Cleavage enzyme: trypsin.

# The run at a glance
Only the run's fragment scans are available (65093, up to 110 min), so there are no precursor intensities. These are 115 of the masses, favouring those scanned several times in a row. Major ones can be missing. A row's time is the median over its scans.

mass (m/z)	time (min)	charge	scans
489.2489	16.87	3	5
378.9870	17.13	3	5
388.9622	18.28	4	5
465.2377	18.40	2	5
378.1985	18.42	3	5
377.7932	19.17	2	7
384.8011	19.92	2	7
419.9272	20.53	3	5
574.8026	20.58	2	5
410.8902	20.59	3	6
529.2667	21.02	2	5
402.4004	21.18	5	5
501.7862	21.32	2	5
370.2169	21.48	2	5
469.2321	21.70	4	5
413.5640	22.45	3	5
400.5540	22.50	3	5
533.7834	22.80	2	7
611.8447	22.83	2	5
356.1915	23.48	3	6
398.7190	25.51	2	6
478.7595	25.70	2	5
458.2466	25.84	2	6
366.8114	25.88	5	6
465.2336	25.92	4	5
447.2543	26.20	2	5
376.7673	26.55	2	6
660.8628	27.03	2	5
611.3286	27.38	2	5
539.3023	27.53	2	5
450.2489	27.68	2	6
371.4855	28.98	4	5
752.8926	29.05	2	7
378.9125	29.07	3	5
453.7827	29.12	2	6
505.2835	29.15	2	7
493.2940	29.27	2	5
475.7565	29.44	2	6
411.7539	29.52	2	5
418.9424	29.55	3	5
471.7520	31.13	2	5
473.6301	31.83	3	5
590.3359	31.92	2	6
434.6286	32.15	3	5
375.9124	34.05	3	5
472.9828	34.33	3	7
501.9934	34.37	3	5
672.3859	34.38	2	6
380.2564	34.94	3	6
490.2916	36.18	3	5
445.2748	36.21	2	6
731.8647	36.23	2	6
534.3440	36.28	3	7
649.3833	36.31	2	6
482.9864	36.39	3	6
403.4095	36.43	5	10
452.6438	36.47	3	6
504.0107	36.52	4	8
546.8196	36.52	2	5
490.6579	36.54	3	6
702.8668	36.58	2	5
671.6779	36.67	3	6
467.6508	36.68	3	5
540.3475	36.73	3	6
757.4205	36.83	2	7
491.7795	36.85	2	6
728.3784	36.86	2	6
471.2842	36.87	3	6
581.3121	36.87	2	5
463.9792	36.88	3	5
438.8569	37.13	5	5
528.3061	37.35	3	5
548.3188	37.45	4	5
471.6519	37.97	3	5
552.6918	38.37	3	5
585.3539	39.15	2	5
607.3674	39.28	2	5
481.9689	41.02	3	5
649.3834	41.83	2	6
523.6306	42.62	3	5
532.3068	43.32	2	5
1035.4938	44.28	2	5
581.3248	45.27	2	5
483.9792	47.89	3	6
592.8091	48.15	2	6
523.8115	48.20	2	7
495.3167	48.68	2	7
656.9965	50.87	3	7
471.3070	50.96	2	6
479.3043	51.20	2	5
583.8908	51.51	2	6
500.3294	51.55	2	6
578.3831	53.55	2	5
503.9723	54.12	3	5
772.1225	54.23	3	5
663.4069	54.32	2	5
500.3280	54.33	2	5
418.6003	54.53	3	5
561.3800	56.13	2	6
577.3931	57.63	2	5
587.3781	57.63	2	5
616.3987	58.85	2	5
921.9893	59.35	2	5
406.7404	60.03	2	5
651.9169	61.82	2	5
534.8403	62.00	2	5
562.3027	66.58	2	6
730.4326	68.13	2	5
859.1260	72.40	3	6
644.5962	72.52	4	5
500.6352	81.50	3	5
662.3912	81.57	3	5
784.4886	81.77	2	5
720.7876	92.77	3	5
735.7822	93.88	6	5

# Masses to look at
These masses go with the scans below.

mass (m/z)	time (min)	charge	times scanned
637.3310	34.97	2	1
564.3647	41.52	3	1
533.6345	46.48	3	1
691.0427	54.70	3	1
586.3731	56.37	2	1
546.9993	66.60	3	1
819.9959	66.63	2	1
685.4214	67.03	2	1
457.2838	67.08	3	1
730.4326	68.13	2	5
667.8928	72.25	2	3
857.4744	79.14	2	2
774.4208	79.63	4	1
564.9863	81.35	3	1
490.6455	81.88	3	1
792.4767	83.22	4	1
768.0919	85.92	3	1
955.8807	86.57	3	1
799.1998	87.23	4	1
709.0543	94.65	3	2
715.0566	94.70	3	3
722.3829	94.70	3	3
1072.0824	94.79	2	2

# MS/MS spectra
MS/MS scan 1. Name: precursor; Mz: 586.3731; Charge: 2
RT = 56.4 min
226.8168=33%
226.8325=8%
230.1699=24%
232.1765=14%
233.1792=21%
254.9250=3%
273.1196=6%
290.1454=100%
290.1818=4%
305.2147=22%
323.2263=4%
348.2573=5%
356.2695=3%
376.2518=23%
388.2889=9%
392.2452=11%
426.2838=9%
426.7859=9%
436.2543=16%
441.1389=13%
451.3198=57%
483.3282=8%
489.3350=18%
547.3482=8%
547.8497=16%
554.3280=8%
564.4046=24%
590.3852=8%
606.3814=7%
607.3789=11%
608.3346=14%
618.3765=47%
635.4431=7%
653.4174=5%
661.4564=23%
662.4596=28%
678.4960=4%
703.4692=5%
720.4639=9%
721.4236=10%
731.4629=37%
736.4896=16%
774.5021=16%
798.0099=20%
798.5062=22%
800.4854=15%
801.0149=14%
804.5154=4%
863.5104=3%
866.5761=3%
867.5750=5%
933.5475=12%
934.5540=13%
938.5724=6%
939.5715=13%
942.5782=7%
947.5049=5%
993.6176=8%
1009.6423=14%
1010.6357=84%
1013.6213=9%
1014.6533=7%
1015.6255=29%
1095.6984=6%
Matched peaks: nothing assigned
Proposed peptides: no confident match

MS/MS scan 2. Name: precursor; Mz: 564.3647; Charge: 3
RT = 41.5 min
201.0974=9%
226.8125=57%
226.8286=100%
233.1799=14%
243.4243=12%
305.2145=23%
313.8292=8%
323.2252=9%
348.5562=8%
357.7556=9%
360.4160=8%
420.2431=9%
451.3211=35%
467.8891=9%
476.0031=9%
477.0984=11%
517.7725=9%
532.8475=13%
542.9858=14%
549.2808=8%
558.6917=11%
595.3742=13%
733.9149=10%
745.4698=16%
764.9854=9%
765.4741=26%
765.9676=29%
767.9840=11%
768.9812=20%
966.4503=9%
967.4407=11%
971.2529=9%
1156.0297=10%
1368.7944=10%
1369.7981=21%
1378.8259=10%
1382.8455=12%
Matched peaks: nothing assigned
Proposed peptides: not identified

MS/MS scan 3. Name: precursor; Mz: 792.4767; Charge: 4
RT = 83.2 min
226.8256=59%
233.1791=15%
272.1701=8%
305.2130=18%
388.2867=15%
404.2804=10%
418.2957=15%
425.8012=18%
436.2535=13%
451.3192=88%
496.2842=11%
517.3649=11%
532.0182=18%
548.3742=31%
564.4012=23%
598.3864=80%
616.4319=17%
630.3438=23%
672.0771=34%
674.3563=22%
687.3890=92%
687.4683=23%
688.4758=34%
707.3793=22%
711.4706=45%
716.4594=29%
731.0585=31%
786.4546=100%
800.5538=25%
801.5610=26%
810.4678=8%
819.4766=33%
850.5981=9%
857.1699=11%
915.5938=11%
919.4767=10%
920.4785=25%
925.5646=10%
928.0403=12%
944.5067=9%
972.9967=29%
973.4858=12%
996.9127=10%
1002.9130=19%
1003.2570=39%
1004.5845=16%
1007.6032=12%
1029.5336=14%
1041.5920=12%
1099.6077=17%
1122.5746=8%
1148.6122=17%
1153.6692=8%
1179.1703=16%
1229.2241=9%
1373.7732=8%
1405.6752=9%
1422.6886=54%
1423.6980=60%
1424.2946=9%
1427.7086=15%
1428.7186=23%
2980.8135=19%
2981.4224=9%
Matched peaks: 451.3192 is y1 +K(+304.21); 598.3864 is y2 +F; 711.4706 is y3 +L; 925.5646 is y5 +DV; 1153.6692 is y7 +ID; 418.2957 is b1 +(+304.21)-L; 850.5981 is b2 +K(+304.21); 425.8012 is b2++; 532.0182 is b6+++; 1007.6032 is b9++ +YQE; 672.0771 is b9+++; 1179.1703 is b12++ +IDD; 786.4546 is b12+++; 819.4766 is b13+++ +V; 857.1699 is b14+++ +L; 810.4678 is VK(+304.21)DY internal; 305.2130 is whole tag
Proposed peptides: {"(+304.21)-LK(+304.21)PVK(+304.21)DYQEIDDVLFK(+304.21)": 0.99}

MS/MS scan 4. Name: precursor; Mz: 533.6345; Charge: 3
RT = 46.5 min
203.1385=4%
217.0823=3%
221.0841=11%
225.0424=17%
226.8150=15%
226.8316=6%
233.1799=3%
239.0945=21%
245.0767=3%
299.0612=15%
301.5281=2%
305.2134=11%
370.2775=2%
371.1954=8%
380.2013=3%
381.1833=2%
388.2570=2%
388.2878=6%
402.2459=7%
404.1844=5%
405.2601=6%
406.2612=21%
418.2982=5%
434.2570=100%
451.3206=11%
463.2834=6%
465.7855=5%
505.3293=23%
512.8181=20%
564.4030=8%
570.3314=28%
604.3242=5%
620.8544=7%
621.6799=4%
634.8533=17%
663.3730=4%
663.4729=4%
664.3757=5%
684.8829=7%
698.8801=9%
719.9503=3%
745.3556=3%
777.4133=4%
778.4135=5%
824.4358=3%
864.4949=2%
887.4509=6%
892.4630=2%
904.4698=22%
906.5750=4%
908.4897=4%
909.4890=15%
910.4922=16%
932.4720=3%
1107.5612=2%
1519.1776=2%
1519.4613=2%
Matched peaks: 203.1385 is y2 +AL; 406.2612 is b1 +(+304.21)-T; 463.2834 is b2 +G; 512.8181 is b4++ +EK(+304.21); 570.3314 is b5++ +D; 634.8533 is b6++ +E; 698.8801 is b7++ +Q; 305.2134 is whole tag
Proposed peptides: {"(+304.21)-TGEK(+304.21)DEQAL": 0.98}

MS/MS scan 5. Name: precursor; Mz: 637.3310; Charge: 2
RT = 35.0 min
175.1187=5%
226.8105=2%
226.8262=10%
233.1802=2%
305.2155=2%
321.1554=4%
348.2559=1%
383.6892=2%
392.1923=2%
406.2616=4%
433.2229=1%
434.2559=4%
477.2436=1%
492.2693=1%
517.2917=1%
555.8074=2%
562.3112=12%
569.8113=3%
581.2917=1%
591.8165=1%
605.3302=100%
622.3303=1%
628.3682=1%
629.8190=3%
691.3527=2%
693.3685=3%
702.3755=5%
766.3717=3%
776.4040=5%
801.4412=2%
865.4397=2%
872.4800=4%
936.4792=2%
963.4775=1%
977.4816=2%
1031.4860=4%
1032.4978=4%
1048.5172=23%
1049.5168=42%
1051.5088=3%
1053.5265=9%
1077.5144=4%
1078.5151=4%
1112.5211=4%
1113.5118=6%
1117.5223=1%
Matched peaks: 175.1187 is y1 +R; 622.3303 is y5; 693.3685 is y6 +A; 434.2559 is b1 +(+304.21)-E; 581.2917 is b2 +M(+15.99); 766.3717 is b4 +AN; 865.4397 is b5 +V; 936.4792 is b6 +A; 321.1554 is y2-NH3; 392.1923 is y3-NH3; 776.4040 is y7-CH4SO; 517.2917 is b2-CH4SO; 702.3755 is b4-CH4SO; 801.4412 is b5-CH4SO; 872.4800 is b6-CH4SO; 406.2616 is a1; 605.3302 is prec-CH4SO++; 305.2155 is whole tag
Proposed peptides: {"(+304.21)-EM(+15.99)ANVAYR": 0.90}

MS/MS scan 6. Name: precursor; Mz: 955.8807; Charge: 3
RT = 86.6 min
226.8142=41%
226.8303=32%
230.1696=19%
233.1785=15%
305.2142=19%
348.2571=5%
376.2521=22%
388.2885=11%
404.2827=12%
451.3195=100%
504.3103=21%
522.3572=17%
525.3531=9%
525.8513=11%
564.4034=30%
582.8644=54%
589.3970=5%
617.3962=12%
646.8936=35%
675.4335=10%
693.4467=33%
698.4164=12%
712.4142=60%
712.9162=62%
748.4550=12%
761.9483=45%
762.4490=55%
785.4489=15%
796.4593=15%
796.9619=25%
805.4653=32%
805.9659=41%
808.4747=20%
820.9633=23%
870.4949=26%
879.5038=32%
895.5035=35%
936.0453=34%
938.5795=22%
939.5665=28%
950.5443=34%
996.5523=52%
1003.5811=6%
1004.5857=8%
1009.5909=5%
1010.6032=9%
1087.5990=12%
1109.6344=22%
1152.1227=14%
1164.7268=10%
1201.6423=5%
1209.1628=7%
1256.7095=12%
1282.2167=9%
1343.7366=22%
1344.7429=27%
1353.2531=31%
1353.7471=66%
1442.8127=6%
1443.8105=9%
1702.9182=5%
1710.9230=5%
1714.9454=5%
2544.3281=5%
Matched peaks: 451.3195 is y1 +K(+304.21); 564.4034 is y2 +I; 693.4467 is y3 +E; 808.4747 is y4 +D; 895.5035 is y5 +S; 996.5523 is y6 +T; 1109.6344 is y7 +L; 1256.7095 is y8 +F; 1343.7366 is y9 +S; 1442.8127 is y10 +V; 376.2521 is b1 +(+304.21)-A; 504.3103 is b2 +Q; 617.3962 is b3 +L; 525.3531 is b4++ +K(+304.21); 1164.7268 is b5 +D; 582.8644 is b5++; 646.8936 is b6++ +Q; 712.4142 is b7++ +M; 761.9483 is b8++ +V; 805.4653 is b9++ +S; 675.4335 is y3-H2O; 796.4593 is b9-H2O++; 348.2571 is a1; 589.3970 is a3; 305.2142 is whole tag; 525.8513 is b4++ 13C; 712.9162 is b7++ 13C; 762.4490 is b8++ 13C; 796.9619 is b9-H2O++ 13C; 805.9659 is b9++ 13C; 1344.7429 is y9 13C; 1443.8105 is y10 13C
Proposed peptides: {"(+304.21)-AQLK(+304.21)DQMVSFLTSDEIK(+304.21)": 0.99}

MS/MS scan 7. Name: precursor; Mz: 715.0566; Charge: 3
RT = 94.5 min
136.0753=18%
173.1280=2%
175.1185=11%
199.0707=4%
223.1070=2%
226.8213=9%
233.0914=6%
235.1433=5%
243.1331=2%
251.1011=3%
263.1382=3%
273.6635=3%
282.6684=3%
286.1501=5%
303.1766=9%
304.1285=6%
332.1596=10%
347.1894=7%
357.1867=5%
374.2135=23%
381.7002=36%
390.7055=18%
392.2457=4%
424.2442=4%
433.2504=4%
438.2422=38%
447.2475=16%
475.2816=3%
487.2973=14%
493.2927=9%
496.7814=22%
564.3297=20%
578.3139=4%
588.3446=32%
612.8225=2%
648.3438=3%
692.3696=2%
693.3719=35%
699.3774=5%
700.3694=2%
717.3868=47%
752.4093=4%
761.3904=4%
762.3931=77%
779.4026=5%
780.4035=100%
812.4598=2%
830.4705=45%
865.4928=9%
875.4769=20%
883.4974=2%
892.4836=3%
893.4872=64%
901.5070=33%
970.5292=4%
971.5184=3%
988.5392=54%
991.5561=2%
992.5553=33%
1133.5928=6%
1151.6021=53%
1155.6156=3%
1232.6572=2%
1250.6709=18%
Matched peaks: 175.1185 is y1 +R; 303.1766 is y2 +Q; 374.2135 is y3 +A; 487.2973 is y4 +L; 588.3446 is y5 +T; 717.3868 is y6 +E; 830.4705 is y7 +L; 901.5070 is y8 +A; 988.5392 is y9 +S; 1151.6021 is y10 +Y; 1250.6709 is y11 +V; 392.2457 is b1 +(+304.21)-S; 493.2927 is b2 +T; 564.3297 is b3 +A; 693.3719 is b4 +E; 780.4035 is b5 +S; 893.4872 is b6 +I; 992.5553 is b7 +V; 1155.6156 is b8 +Y; 286.1501 is y2-NH3; 357.1867 is y3-NH3; 699.3774 is y6-H2O; 812.4598 is y7-H2O; 883.4974 is y8-H2O; 970.5292 is y9-H2O; 971.5184 is y9-NH3; 1133.5928 is y10-H2O; 1232.6572 is y11-H2O; 475.2816 is b2-H2O; 762.3931 is b5-H2O; 875.4769 is b6-H2O; 752.4093 is a5; 865.4928 is a6; 223.1070 is YS-CO internal; 233.0914 is YS-H2O internal; 235.1433 is VY-CO internal; 243.1331 is LE internal; 251.1011 is YS internal; 263.1382 is VY internal; 136.0753 is immonium Y
Proposed peptides: {"(+304.21)-STAESIVYSALETLAQR": 0.99}

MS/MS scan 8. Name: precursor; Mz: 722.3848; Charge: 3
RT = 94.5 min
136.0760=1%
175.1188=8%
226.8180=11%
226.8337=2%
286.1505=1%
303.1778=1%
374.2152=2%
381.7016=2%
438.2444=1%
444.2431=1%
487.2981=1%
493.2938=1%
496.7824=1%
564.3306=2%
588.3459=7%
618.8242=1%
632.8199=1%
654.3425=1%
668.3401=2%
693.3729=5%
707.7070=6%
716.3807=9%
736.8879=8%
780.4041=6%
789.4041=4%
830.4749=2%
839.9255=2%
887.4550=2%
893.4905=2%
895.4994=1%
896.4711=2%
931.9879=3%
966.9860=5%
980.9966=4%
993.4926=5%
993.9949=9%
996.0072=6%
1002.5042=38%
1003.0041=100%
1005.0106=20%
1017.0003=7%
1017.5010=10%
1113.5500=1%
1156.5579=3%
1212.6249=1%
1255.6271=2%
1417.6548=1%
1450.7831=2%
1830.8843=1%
Relative to scan 7, the neutral mass is about 21.98 Da heavier. Shared peaks include that scan's b4, b5, b6, y1, y2, y3, y4 and y5.
Matched peaks: 175.1188 is y1 +R; 303.1778 is y2 +Q; 374.2152 is y3 +A; 487.2981 is y4 +L; 588.3459 is y5 +T; 736.8879 is y13++; 887.4550 is y16++ +TAE; 493.2938 is b2 +(+304.21)-ST; 564.3306 is b3 +A; 693.3729 is b4 +E; 780.4041 is b5 +S; 893.4905 is b6 +I; 286.1505 is y2-NH3; 993.4926 is y9-NH3; 1156.5579 is y10-NH3; 1255.6271 is y11-NH3; 716.3807 is prec-H2O+++; 136.0760 is immonium Y
Proposed peptides: {"(+304.21)-STAESIVYSALETLAQR + a sodium ion in place of a proton (+21.982 Da) (site open)": 0.90}

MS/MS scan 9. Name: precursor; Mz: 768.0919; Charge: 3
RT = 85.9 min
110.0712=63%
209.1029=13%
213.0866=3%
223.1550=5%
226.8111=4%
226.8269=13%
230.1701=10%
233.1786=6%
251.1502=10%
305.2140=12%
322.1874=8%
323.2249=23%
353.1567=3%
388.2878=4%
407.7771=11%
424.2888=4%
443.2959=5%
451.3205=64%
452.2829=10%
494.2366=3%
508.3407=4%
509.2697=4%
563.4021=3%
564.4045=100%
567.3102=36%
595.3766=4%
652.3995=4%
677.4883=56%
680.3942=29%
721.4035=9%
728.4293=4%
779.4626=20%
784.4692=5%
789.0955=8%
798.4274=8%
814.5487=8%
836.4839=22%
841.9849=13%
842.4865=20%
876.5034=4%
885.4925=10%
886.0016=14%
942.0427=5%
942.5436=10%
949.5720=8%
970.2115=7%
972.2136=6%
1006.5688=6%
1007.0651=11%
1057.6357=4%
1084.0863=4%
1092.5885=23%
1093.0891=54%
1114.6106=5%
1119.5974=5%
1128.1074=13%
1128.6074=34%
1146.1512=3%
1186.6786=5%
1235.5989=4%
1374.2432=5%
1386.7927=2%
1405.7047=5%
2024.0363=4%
Matched peaks: nothing assigned
Proposed peptides: unassigned

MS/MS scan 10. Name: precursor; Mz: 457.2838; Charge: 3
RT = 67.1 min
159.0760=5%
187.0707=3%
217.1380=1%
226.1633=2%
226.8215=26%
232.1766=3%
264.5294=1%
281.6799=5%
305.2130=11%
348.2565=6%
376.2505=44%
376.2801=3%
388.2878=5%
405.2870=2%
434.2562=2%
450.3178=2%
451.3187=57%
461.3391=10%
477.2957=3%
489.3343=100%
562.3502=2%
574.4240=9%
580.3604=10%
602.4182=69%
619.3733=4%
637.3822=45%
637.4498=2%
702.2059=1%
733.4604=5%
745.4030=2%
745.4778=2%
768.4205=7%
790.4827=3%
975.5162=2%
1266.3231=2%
Matched peaks: 451.3187 is y1 +K(+304.21); 226.1633 is y1++; 580.3604 is y2 +E; 637.3822 is y3 +G; 768.4205 is y4 +M; 376.2505 is b1 +(+304.21)-A; 489.3343 is b2 +L; 602.4182 is b3 +L; 733.4604 is b4 +M; 790.4827 is b5 +G; 562.3502 is y2-H2O; 281.6799 is y2-H2O++; 619.3733 is y3-H2O; 348.2565 is a1; 461.3391 is a2; 574.4240 is a3; 159.0760 is GE-CO internal; 187.0707 is GE internal; 305.2130 is whole tag
Proposed peptides: {"(+304.21)-ALLMGEK(+304.21)": 0.98}

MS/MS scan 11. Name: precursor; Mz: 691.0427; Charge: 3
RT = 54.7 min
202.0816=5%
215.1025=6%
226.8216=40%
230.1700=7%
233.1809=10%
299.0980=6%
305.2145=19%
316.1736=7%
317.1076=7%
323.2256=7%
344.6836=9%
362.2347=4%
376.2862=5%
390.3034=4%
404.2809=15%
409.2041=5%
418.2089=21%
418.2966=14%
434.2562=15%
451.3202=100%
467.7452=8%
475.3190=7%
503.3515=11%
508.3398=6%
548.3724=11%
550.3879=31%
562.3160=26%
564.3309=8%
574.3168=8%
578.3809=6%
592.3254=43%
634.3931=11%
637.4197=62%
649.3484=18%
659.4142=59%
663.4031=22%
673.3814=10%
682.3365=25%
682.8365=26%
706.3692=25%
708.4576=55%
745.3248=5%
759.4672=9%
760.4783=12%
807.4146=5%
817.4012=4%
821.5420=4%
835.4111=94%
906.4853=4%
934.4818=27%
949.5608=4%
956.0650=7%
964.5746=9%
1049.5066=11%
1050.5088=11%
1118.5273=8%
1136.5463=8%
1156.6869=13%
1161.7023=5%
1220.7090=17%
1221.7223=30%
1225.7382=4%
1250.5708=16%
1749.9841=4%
Matched peaks: 451.3202 is y1 +K(+304.21); 550.3879 is y2 +V; 637.4197 is y3 +S; 708.4576 is y4 +A; 821.5420 is y5 +L; 434.2562 is b1 +(+304.21)-Q(+0.98); 562.3160 is b2 +Q; 649.3484 is b3 +S; 706.3692 is b4 +G; 835.4111 is b5 +E; 934.4818 is b6 +V; 1049.5066 is b7 +D; 1136.5463 is b8 +S; 1250.5708 is b9 +N; 817.4012 is b5-H2O; 1118.5273 is b8-H2O; 807.4146 is a5; 906.4853 is a6; 202.0816 is SN internal; 215.1025 is VD internal; 299.0980 is DSN-H2O internal; 317.1076 is DSN internal; 305.2145 is whole tag; 1050.5088 is b7 13C
Proposed peptides: {"(+304.21)-Q(+0.98)QSGEVDSNLASVK(+304.21)": 0.98}

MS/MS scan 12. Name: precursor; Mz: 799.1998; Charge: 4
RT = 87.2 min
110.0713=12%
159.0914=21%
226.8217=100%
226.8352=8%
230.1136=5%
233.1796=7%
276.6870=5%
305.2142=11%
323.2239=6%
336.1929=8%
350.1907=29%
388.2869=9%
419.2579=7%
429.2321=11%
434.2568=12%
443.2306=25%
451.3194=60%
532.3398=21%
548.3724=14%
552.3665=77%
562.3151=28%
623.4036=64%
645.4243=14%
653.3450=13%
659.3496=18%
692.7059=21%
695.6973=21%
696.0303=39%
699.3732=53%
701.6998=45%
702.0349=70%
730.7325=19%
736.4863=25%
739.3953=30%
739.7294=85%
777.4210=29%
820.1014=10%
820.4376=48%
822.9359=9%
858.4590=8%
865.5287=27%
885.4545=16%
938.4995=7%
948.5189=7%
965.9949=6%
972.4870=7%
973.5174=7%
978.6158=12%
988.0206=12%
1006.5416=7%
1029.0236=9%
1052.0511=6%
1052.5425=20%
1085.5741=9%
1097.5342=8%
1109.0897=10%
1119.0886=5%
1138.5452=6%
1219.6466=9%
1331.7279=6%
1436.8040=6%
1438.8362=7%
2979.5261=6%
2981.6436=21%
Matched peaks: 451.3194 is y1 +K(+304.21); 552.3665 is y2 +T; 276.6870 is y2++; 623.4036 is y3 +A; 736.4863 is y4 +L; 865.5287 is y5 +E; 978.6158 is y6 +I; 434.2568 is b1 +(+304.21)-E; 562.3151 is b2 +Q; 699.3732 is b3 +H; 350.1907 is b3++; 885.4545 is b4 +W; 443.2306 is b4++; 1097.5342 is b6 +PD; 988.0206 is b11++; 1052.0511 is b12++ +Q; 701.6998 is b12+++; 739.3953 is b13+++ +L; 820.1014 is b15+++ +IE; 230.1136 is TQ internal; 110.0713 is immonium H; 159.0914 is immonium W; 305.2142 is whole tag; 702.0349 is b12+++ 13C
Proposed peptides: {"(+304.21)-EQHWPDK(+304.21)TGWTQLIELATK(+304.21)": 0.99}

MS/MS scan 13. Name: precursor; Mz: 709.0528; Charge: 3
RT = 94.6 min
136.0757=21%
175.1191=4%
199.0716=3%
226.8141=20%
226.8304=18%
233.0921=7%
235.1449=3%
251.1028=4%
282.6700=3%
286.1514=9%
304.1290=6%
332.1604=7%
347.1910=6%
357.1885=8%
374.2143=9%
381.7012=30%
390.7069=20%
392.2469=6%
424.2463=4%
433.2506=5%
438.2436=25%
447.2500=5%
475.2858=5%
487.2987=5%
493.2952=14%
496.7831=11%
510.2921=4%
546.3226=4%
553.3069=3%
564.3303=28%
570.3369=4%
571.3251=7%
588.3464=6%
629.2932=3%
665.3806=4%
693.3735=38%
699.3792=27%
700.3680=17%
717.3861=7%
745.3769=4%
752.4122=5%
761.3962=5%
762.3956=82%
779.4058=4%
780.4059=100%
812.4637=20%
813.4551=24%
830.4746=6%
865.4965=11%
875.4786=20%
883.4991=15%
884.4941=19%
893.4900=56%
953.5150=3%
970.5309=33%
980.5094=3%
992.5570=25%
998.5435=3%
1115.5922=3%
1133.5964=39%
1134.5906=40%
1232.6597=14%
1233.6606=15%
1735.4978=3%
Matched peaks: nothing assigned
Proposed peptides: no confident match

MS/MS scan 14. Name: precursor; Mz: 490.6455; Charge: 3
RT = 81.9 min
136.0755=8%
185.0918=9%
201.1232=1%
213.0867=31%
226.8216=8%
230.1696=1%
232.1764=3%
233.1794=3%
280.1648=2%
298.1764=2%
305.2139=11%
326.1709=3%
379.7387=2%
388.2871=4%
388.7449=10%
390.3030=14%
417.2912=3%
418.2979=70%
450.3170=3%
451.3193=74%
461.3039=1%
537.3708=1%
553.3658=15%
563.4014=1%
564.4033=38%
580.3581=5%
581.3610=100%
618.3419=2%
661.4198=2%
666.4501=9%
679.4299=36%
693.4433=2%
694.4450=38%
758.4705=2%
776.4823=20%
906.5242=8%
Matched peaks: 451.3193 is y1 +K(+304.21); 564.4033 is y2 +I; 679.4299 is y3 +D; 776.4823 is y4 +P; 388.7449 is y4++; 418.2979 is b1 +(+304.21)-L; 581.3610 is b2 +Y; 694.4450 is b3 +L; 906.5242 is b5 +PD; 661.4198 is y3-H2O; 758.4705 is y4-H2O; 379.7387 is y4-H2O++; 390.3030 is a1; 553.3658 is a2; 666.4501 is a3; 185.0918 is PD-CO internal; 213.0867 is PD internal; 326.1709 is LPD internal; 136.0755 is immonium Y; 305.2139 is whole tag
Proposed peptides: {"(+304.21)-LYLPDIK(+304.21)": 0.99}

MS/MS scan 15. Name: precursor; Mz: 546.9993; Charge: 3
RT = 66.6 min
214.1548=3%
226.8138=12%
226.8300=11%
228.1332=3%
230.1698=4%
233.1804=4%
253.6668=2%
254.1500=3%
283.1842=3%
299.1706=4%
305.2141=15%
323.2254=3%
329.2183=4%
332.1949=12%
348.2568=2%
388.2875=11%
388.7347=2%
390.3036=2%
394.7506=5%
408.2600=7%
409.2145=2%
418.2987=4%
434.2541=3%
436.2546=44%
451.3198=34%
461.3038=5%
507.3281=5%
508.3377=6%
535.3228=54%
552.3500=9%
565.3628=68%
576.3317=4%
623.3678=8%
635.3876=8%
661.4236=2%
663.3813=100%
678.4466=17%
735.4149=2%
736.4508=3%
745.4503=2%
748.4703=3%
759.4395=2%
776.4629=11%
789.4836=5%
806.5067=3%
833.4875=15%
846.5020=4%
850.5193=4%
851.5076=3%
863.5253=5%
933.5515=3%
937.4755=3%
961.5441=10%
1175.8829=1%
Matched peaks: 451.3198 is y1 +K(+304.21); 565.3628 is y2 +N; 283.1842 is y2++; 678.4466 is y3 +I; 806.5067 is y4 +Q; 863.5253 is y5 +G; 436.2546 is b1 +(+304.21)-M; 535.3228 is b2 +V; 663.3813 is b3 +Q; 776.4629 is b4 +I; 833.4875 is b5 +G; 961.5441 is b6 +Q; 661.4236 is y3-NH3; 789.4836 is y4-NH3; 846.5020 is y5-NH3; 759.4395 is b4-NH3; 408.2600 is a1; 507.3281 is a2; 635.3876 is a3; 748.4703 is a4; 933.5515 is a6; 228.1332 is VQ internal; 299.1706 is QIG internal; 305.2141 is whole tag
Proposed peptides: {"(+304.21)-MVQIGQINK(+304.21)": 0.99}

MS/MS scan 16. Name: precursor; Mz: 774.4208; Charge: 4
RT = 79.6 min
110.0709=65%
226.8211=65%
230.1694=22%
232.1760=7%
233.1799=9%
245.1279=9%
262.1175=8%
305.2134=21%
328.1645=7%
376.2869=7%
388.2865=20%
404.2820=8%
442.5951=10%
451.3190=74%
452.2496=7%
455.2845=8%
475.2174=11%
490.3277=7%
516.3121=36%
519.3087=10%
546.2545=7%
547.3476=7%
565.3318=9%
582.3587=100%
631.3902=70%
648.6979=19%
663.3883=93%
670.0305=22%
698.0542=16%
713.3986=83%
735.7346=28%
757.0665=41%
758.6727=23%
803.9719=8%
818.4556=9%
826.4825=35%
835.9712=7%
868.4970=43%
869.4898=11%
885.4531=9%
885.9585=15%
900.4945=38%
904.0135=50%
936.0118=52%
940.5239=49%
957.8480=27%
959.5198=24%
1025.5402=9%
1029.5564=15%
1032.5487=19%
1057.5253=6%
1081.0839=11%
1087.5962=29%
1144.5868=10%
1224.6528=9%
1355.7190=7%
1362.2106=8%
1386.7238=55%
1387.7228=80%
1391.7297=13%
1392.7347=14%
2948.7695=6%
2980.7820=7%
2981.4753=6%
Matched peaks: 451.3190 is y1 +K(+304.21); 582.3587 is y2 +M; 713.3986 is y3 +M; 826.4825 is y4 +L; 940.5239 is y5 +N; 1087.5962 is y6 +F; 1224.6528 is y7 +H; 885.4531 is y12++; 452.2496 is b1 +(+304.21)-M(+15.99); 565.3318 is b2 +L; 663.3883 is b6++; 835.9712 is b9++ +PFT; 900.4945 is b10++ +E; 936.0118 is b11++ +A; 670.0305 is b12+++ +H; 757.0665 is b14+++ +FN; 245.1279 is PF internal; 262.1175 is FN internal; 475.2174 is PFTE internal; 546.2545 is PFTEA internal; 547.3476 is NK(+304.21) internal; 110.0709 is immonium H; 305.2134 is whole tag; 885.9585 is y12++ 13C
Proposed peptides: {"(+304.21)-M(+15.99)LVDNK(+304.21)PFTEAHFNLMMK(+304.21)": 0.99}

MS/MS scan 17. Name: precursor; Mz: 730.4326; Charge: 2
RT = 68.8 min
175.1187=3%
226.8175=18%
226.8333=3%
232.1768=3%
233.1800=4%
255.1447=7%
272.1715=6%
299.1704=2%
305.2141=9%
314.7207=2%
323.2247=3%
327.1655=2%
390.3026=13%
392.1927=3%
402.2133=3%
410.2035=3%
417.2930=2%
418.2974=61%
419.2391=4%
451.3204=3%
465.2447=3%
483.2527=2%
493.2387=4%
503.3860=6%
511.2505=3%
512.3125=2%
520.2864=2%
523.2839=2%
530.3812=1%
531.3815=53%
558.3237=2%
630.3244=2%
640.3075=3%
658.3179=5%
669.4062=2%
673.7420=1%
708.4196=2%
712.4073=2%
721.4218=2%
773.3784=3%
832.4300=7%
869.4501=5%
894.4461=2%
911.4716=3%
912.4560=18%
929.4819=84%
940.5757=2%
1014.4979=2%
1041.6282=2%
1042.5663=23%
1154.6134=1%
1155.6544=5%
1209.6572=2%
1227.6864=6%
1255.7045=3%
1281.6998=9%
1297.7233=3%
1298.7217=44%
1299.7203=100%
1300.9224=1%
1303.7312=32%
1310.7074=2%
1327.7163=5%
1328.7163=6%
Matched peaks: nothing assigned
Proposed peptides: none found

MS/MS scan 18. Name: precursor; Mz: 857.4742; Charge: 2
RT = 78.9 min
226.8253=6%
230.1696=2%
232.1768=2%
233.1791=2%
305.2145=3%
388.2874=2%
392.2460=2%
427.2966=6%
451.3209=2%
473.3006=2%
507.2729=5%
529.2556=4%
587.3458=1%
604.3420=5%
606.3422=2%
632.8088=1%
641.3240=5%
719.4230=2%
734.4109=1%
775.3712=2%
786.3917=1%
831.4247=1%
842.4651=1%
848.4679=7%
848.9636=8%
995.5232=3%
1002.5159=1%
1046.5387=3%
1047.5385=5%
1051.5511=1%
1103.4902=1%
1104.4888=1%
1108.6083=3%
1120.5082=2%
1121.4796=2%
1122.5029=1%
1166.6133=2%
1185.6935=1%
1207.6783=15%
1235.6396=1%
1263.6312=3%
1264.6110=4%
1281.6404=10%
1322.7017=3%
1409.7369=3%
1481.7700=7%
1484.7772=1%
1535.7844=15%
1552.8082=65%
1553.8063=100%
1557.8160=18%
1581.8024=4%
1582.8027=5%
Matched peaks: nothing assigned
Proposed peptides: unassigned

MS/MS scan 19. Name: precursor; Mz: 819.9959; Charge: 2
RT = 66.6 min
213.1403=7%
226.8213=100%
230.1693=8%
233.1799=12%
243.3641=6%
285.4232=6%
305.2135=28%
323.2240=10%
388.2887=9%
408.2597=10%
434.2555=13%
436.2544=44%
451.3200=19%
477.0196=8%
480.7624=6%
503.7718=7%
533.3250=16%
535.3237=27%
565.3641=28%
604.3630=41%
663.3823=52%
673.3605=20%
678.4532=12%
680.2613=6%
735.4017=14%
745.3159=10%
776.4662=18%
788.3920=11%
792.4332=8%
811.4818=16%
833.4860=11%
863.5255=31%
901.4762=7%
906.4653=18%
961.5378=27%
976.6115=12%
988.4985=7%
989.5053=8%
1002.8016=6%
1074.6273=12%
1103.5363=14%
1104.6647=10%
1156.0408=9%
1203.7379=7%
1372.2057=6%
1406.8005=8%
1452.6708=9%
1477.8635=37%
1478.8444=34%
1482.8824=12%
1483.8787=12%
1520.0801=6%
The same neutral mass as scan 15, in a different charge state and at about the same time. The peaks in common include that scan's b3, b4, b5, b6, y1, y2, y3 and y5.
Matched peaks: 451.3200 is y1 +K(+304.21); 565.3641 is y2 +N; 678.4532 is y3 +I; 863.5255 is y5 +GQ; 976.6115 is y6 +I; 1104.6647 is y7 +Q; 1203.7379 is y8 +V; 436.2544 is b1 +(+304.21)-M; 535.3237 is b2 +V; 663.3823 is b3 +Q; 776.4662 is b4 +I; 833.4860 is b5 +G; 961.5378 is b6 +Q; 1074.6273 is b7 +I; 408.2597 is a1; 811.4818 is prec-NH3++; 305.2135 is whole tag
Proposed peptides: {"(+304.21)-MVQIGQINK(+304.21)": 0.99}
Another precursor seems to contribute: (+304.21)-EVAMGNVGYQDSLDANEAIR/3 at m/z 819.40, with 533.3250 is b2; 604.3630 is b3; 673.3605 is y6; 735.4017 is b4; 788.3920 is y7; 901.4762 is y8; 906.4653 is b6; 1103.5363 is y10

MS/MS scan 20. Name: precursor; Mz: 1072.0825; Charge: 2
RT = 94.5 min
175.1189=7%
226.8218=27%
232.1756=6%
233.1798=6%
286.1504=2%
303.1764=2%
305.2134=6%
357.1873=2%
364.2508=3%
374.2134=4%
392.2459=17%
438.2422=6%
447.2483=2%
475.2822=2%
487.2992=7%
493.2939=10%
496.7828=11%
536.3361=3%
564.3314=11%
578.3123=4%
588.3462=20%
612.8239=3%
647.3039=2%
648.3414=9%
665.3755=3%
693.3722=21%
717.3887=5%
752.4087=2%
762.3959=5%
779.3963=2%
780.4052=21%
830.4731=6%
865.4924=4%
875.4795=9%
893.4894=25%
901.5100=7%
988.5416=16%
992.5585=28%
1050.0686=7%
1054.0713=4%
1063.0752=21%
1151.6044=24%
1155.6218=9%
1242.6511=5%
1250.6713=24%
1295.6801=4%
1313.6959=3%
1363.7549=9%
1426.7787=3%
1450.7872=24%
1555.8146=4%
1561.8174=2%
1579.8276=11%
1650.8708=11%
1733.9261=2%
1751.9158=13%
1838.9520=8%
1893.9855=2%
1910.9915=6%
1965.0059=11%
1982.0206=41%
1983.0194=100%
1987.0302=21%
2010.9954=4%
Same neutral mass as scan 7, in a different charge state and at about the same time. The peaks in common include scan 7's y4, y5, y6, y7, y8, y9, y10 and y11.
Matched peaks: 175.1189 is y1 +R; 303.1764 is y2 +Q; 374.2134 is y3 +A; 487.2992 is y4 +L; 588.3462 is y5 +T; 717.3887 is y6 +E; 830.4731 is y7 +L; 901.5100 is y8 +A; 988.5416 is y9 +S; 1151.6044 is y10 +Y; 1250.6713 is y11 +V; 1363.7549 is y12 +I; 1450.7872 is y13 +S; 1579.8276 is y14 +E; 1650.8708 is y15 +A; 1751.9158 is y16 +T; 392.2459 is b1 +(+304.21)-S; 493.2939 is b2 +T; 564.3314 is b3 +A; 693.3722 is b4 +E; 780.4052 is b5 +S; 893.4894 is b6 +I; 992.5585 is b7 +V; 1155.6218 is b8 +Y; 1242.6511 is b9 +S; 1313.6959 is b10 +A; 1426.7787 is b11 +L; 1555.8146 is b12 +E; 286.1504 is y2-NH3; 357.1873 is y3-NH3; 1561.8174 is y14-H2O; 475.2822 is b2-H2O; 762.3959 is b5-H2O; 875.4795 is b6-H2O; 1295.6801 is b10-H2O; 364.2508 is a1; 536.3361 is a3; 665.3755 is a4; 752.4087 is a5; 865.4924 is a6; 1063.0752 is prec-H2O++; 305.2134 is whole tag
Proposed peptides: {"(+304.21)-STAESIVYSALETLAQR": 0.99}

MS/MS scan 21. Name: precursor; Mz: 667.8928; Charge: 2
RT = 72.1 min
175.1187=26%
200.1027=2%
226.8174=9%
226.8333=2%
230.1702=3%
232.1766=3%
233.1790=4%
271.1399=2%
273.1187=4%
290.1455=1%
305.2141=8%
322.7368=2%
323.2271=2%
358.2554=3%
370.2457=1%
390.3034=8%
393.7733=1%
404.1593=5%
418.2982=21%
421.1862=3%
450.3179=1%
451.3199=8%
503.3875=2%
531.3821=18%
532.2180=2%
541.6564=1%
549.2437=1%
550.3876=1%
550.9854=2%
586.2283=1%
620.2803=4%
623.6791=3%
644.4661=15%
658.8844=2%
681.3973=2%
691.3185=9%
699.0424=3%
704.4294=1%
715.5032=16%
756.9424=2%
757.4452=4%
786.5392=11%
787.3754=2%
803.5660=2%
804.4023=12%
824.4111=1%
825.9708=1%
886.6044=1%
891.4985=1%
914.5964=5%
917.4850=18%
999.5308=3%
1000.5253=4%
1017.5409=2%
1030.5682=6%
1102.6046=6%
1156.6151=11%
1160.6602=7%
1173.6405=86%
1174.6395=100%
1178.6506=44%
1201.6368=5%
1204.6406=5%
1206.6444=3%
Matched peaks: 175.1187 is y1 +R; 290.1455 is y2 +D; 421.1862 is y3 +M; 549.2437 is y4 +Q; 620.2803 is y5 +A; 691.3185 is y6 +A; 804.4023 is y7 +L; 917.4850 is y8 +I; 418.2982 is b1 +(+304.21)-L; 531.3821 is b2 +I; 644.4661 is b3 +L; 715.5032 is b4 +A; 786.5392 is b5 +A; 914.5964 is b6 +Q; 1160.6602 is b8 +MD; 273.1187 is y2-NH3; 404.1593 is y3-NH3; 532.2180 is y4-NH3; 787.3754 is y7-NH3; 390.3034 is a1; 503.3875 is a2; 886.6044 is a6; 658.8844 is prec-H2O++; 271.1399 is AAQ internal; 305.2141 is whole tag
Proposed peptides: {"(+304.21)-LILAAQMDR": 0.99}

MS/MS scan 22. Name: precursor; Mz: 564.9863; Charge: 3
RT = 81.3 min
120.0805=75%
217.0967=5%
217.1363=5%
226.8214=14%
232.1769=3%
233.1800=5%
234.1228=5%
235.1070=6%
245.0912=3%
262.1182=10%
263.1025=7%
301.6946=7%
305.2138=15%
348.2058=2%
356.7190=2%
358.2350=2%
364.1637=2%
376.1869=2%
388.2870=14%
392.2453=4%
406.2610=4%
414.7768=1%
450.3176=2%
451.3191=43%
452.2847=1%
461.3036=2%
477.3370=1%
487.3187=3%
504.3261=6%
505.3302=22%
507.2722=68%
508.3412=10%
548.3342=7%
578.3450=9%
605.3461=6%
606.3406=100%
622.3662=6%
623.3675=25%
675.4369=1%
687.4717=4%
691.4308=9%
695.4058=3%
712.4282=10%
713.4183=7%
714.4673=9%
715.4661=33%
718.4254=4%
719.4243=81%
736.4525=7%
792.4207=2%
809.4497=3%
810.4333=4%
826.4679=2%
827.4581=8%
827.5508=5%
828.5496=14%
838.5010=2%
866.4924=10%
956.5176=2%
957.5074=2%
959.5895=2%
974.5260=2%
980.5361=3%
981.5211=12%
Matched peaks: 451.3191 is y1 +K(+304.21); 712.4282 is y3 +FN; 356.7190 is y3++; 827.4581 is y4 +N(+0.98); 974.5260 is y5 +F; 392.2453 is b1 +(+304.21)-S; 507.2722 is b2 +D; 606.3406 is b3 +V; 719.4243 is b4 +L; 866.4924 is b5 +F; 981.5211 is b6 +N(+0.98); 548.3342 is y2-NH3; 695.4058 is y3-NH3; 348.2058 is y3-NH3++; 809.4497 is y4-H2O; 810.4333 is y4-NH3; 957.5074 is y5-NH3; 578.3450 is a3; 691.4308 is a4; 838.5010 is a5; 234.1228 is FN-CO internal; 235.1070 is FN(+0.98)-CO internal; 262.1182 is FN internal; 263.1025 is FN(+0.98) internal; 376.1869 is LFN(+0.98) internal; 120.0805 is immonium F; 305.2138 is whole tag
Proposed peptides: {"(+304.21)-SDVLFN(+0.98)FNK(+304.21)": 0.95}

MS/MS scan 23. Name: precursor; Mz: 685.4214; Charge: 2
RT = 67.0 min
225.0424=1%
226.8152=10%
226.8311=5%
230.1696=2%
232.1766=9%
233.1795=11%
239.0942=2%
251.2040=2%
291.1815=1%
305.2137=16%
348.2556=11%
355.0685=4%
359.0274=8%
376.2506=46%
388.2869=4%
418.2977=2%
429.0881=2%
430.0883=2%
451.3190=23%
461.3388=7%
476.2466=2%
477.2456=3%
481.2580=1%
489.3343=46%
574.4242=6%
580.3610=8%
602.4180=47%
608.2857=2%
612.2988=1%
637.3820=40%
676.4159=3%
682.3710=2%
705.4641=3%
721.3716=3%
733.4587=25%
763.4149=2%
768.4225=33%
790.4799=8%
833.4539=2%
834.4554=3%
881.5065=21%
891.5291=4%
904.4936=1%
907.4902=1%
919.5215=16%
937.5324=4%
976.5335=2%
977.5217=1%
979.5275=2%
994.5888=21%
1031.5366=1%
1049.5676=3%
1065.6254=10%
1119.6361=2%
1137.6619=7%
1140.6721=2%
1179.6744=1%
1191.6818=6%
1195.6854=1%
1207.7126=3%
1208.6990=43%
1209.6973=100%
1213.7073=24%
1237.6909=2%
The same neutral mass as scan 10, in a different charge state and at about the same time. The peaks in common include scan 10's b2, b3, b4, b5, y1, y2, y3 and y4.
Matched peaks: 451.3190 is y1 +K(+304.21); 580.3610 is y2 +E; 637.3820 is y3 +G; 768.4225 is y4 +M; 881.5065 is y5 +L; 994.5888 is y6 +L; 376.2506 is b1 +(+304.21)-A; 489.3343 is b2 +L; 602.4180 is b3 +L; 733.4587 is b4 +M; 790.4799 is b5 +G; 919.5215 is b6 +E; 348.2556 is a1; 461.3388 is a2; 574.4242 is a3; 705.4641 is a4; 891.5291 is a6; 676.4159 is prec-H2O++; 305.2137 is whole tag
Proposed peptides: {"(+304.21)-ALLMGEK(+304.21)": 0.99}

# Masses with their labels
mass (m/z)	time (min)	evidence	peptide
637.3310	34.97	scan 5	(+304.21)-EM(+15.99)ANVAYR
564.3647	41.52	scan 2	unknown
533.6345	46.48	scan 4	(+304.21)-TGEK(+304.21)DEQAL
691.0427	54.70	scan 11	(+304.21)-Q(+0.98)QSGEVDSNLASVK(+304.21)
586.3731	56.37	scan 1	unknown
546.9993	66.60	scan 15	(+304.21)-MVQIGQINK(+304.21)
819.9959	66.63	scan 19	(+304.21)-MVQIGQINK(+304.21)
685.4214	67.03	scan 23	(+304.21)-ALLMGEK(+304.21)
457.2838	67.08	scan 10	(+304.21)-ALLMGEK(+304.21)
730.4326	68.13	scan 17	unknown
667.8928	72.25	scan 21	(+304.21)-LILAAQMDR
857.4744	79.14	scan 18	unknown
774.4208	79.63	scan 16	(+304.21)-M(+15.99)LVDNK(+304.21)PFTEAHFNLMMK(+304.21)
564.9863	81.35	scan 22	(+304.21)-SDVLFN(+0.98)FNK(+304.21)
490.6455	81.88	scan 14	(+304.21)-LYLPDIK(+304.21)
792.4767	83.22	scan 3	(+304.21)-LK(+304.21)PVK(+304.21)DYQEIDDVLFK(+304.21)
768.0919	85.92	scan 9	unknown
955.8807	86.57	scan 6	(+304.21)-AQLK(+304.21)DQMVSFLTSDEIK(+304.21)
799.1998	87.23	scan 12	(+304.21)-EQHWPDK(+304.21)TGWTQLIELATK(+304.21)
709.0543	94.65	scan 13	unknown
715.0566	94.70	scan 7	(+304.21)-STAESIVYSALETLAQR
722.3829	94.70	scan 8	(+304.21)-STAESIVYSALETLAQR and a sodium ion in place of a proton (+21.982 Da), position not fixed by the fragments
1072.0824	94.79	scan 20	(+304.21)-STAESIVYSALETLAQR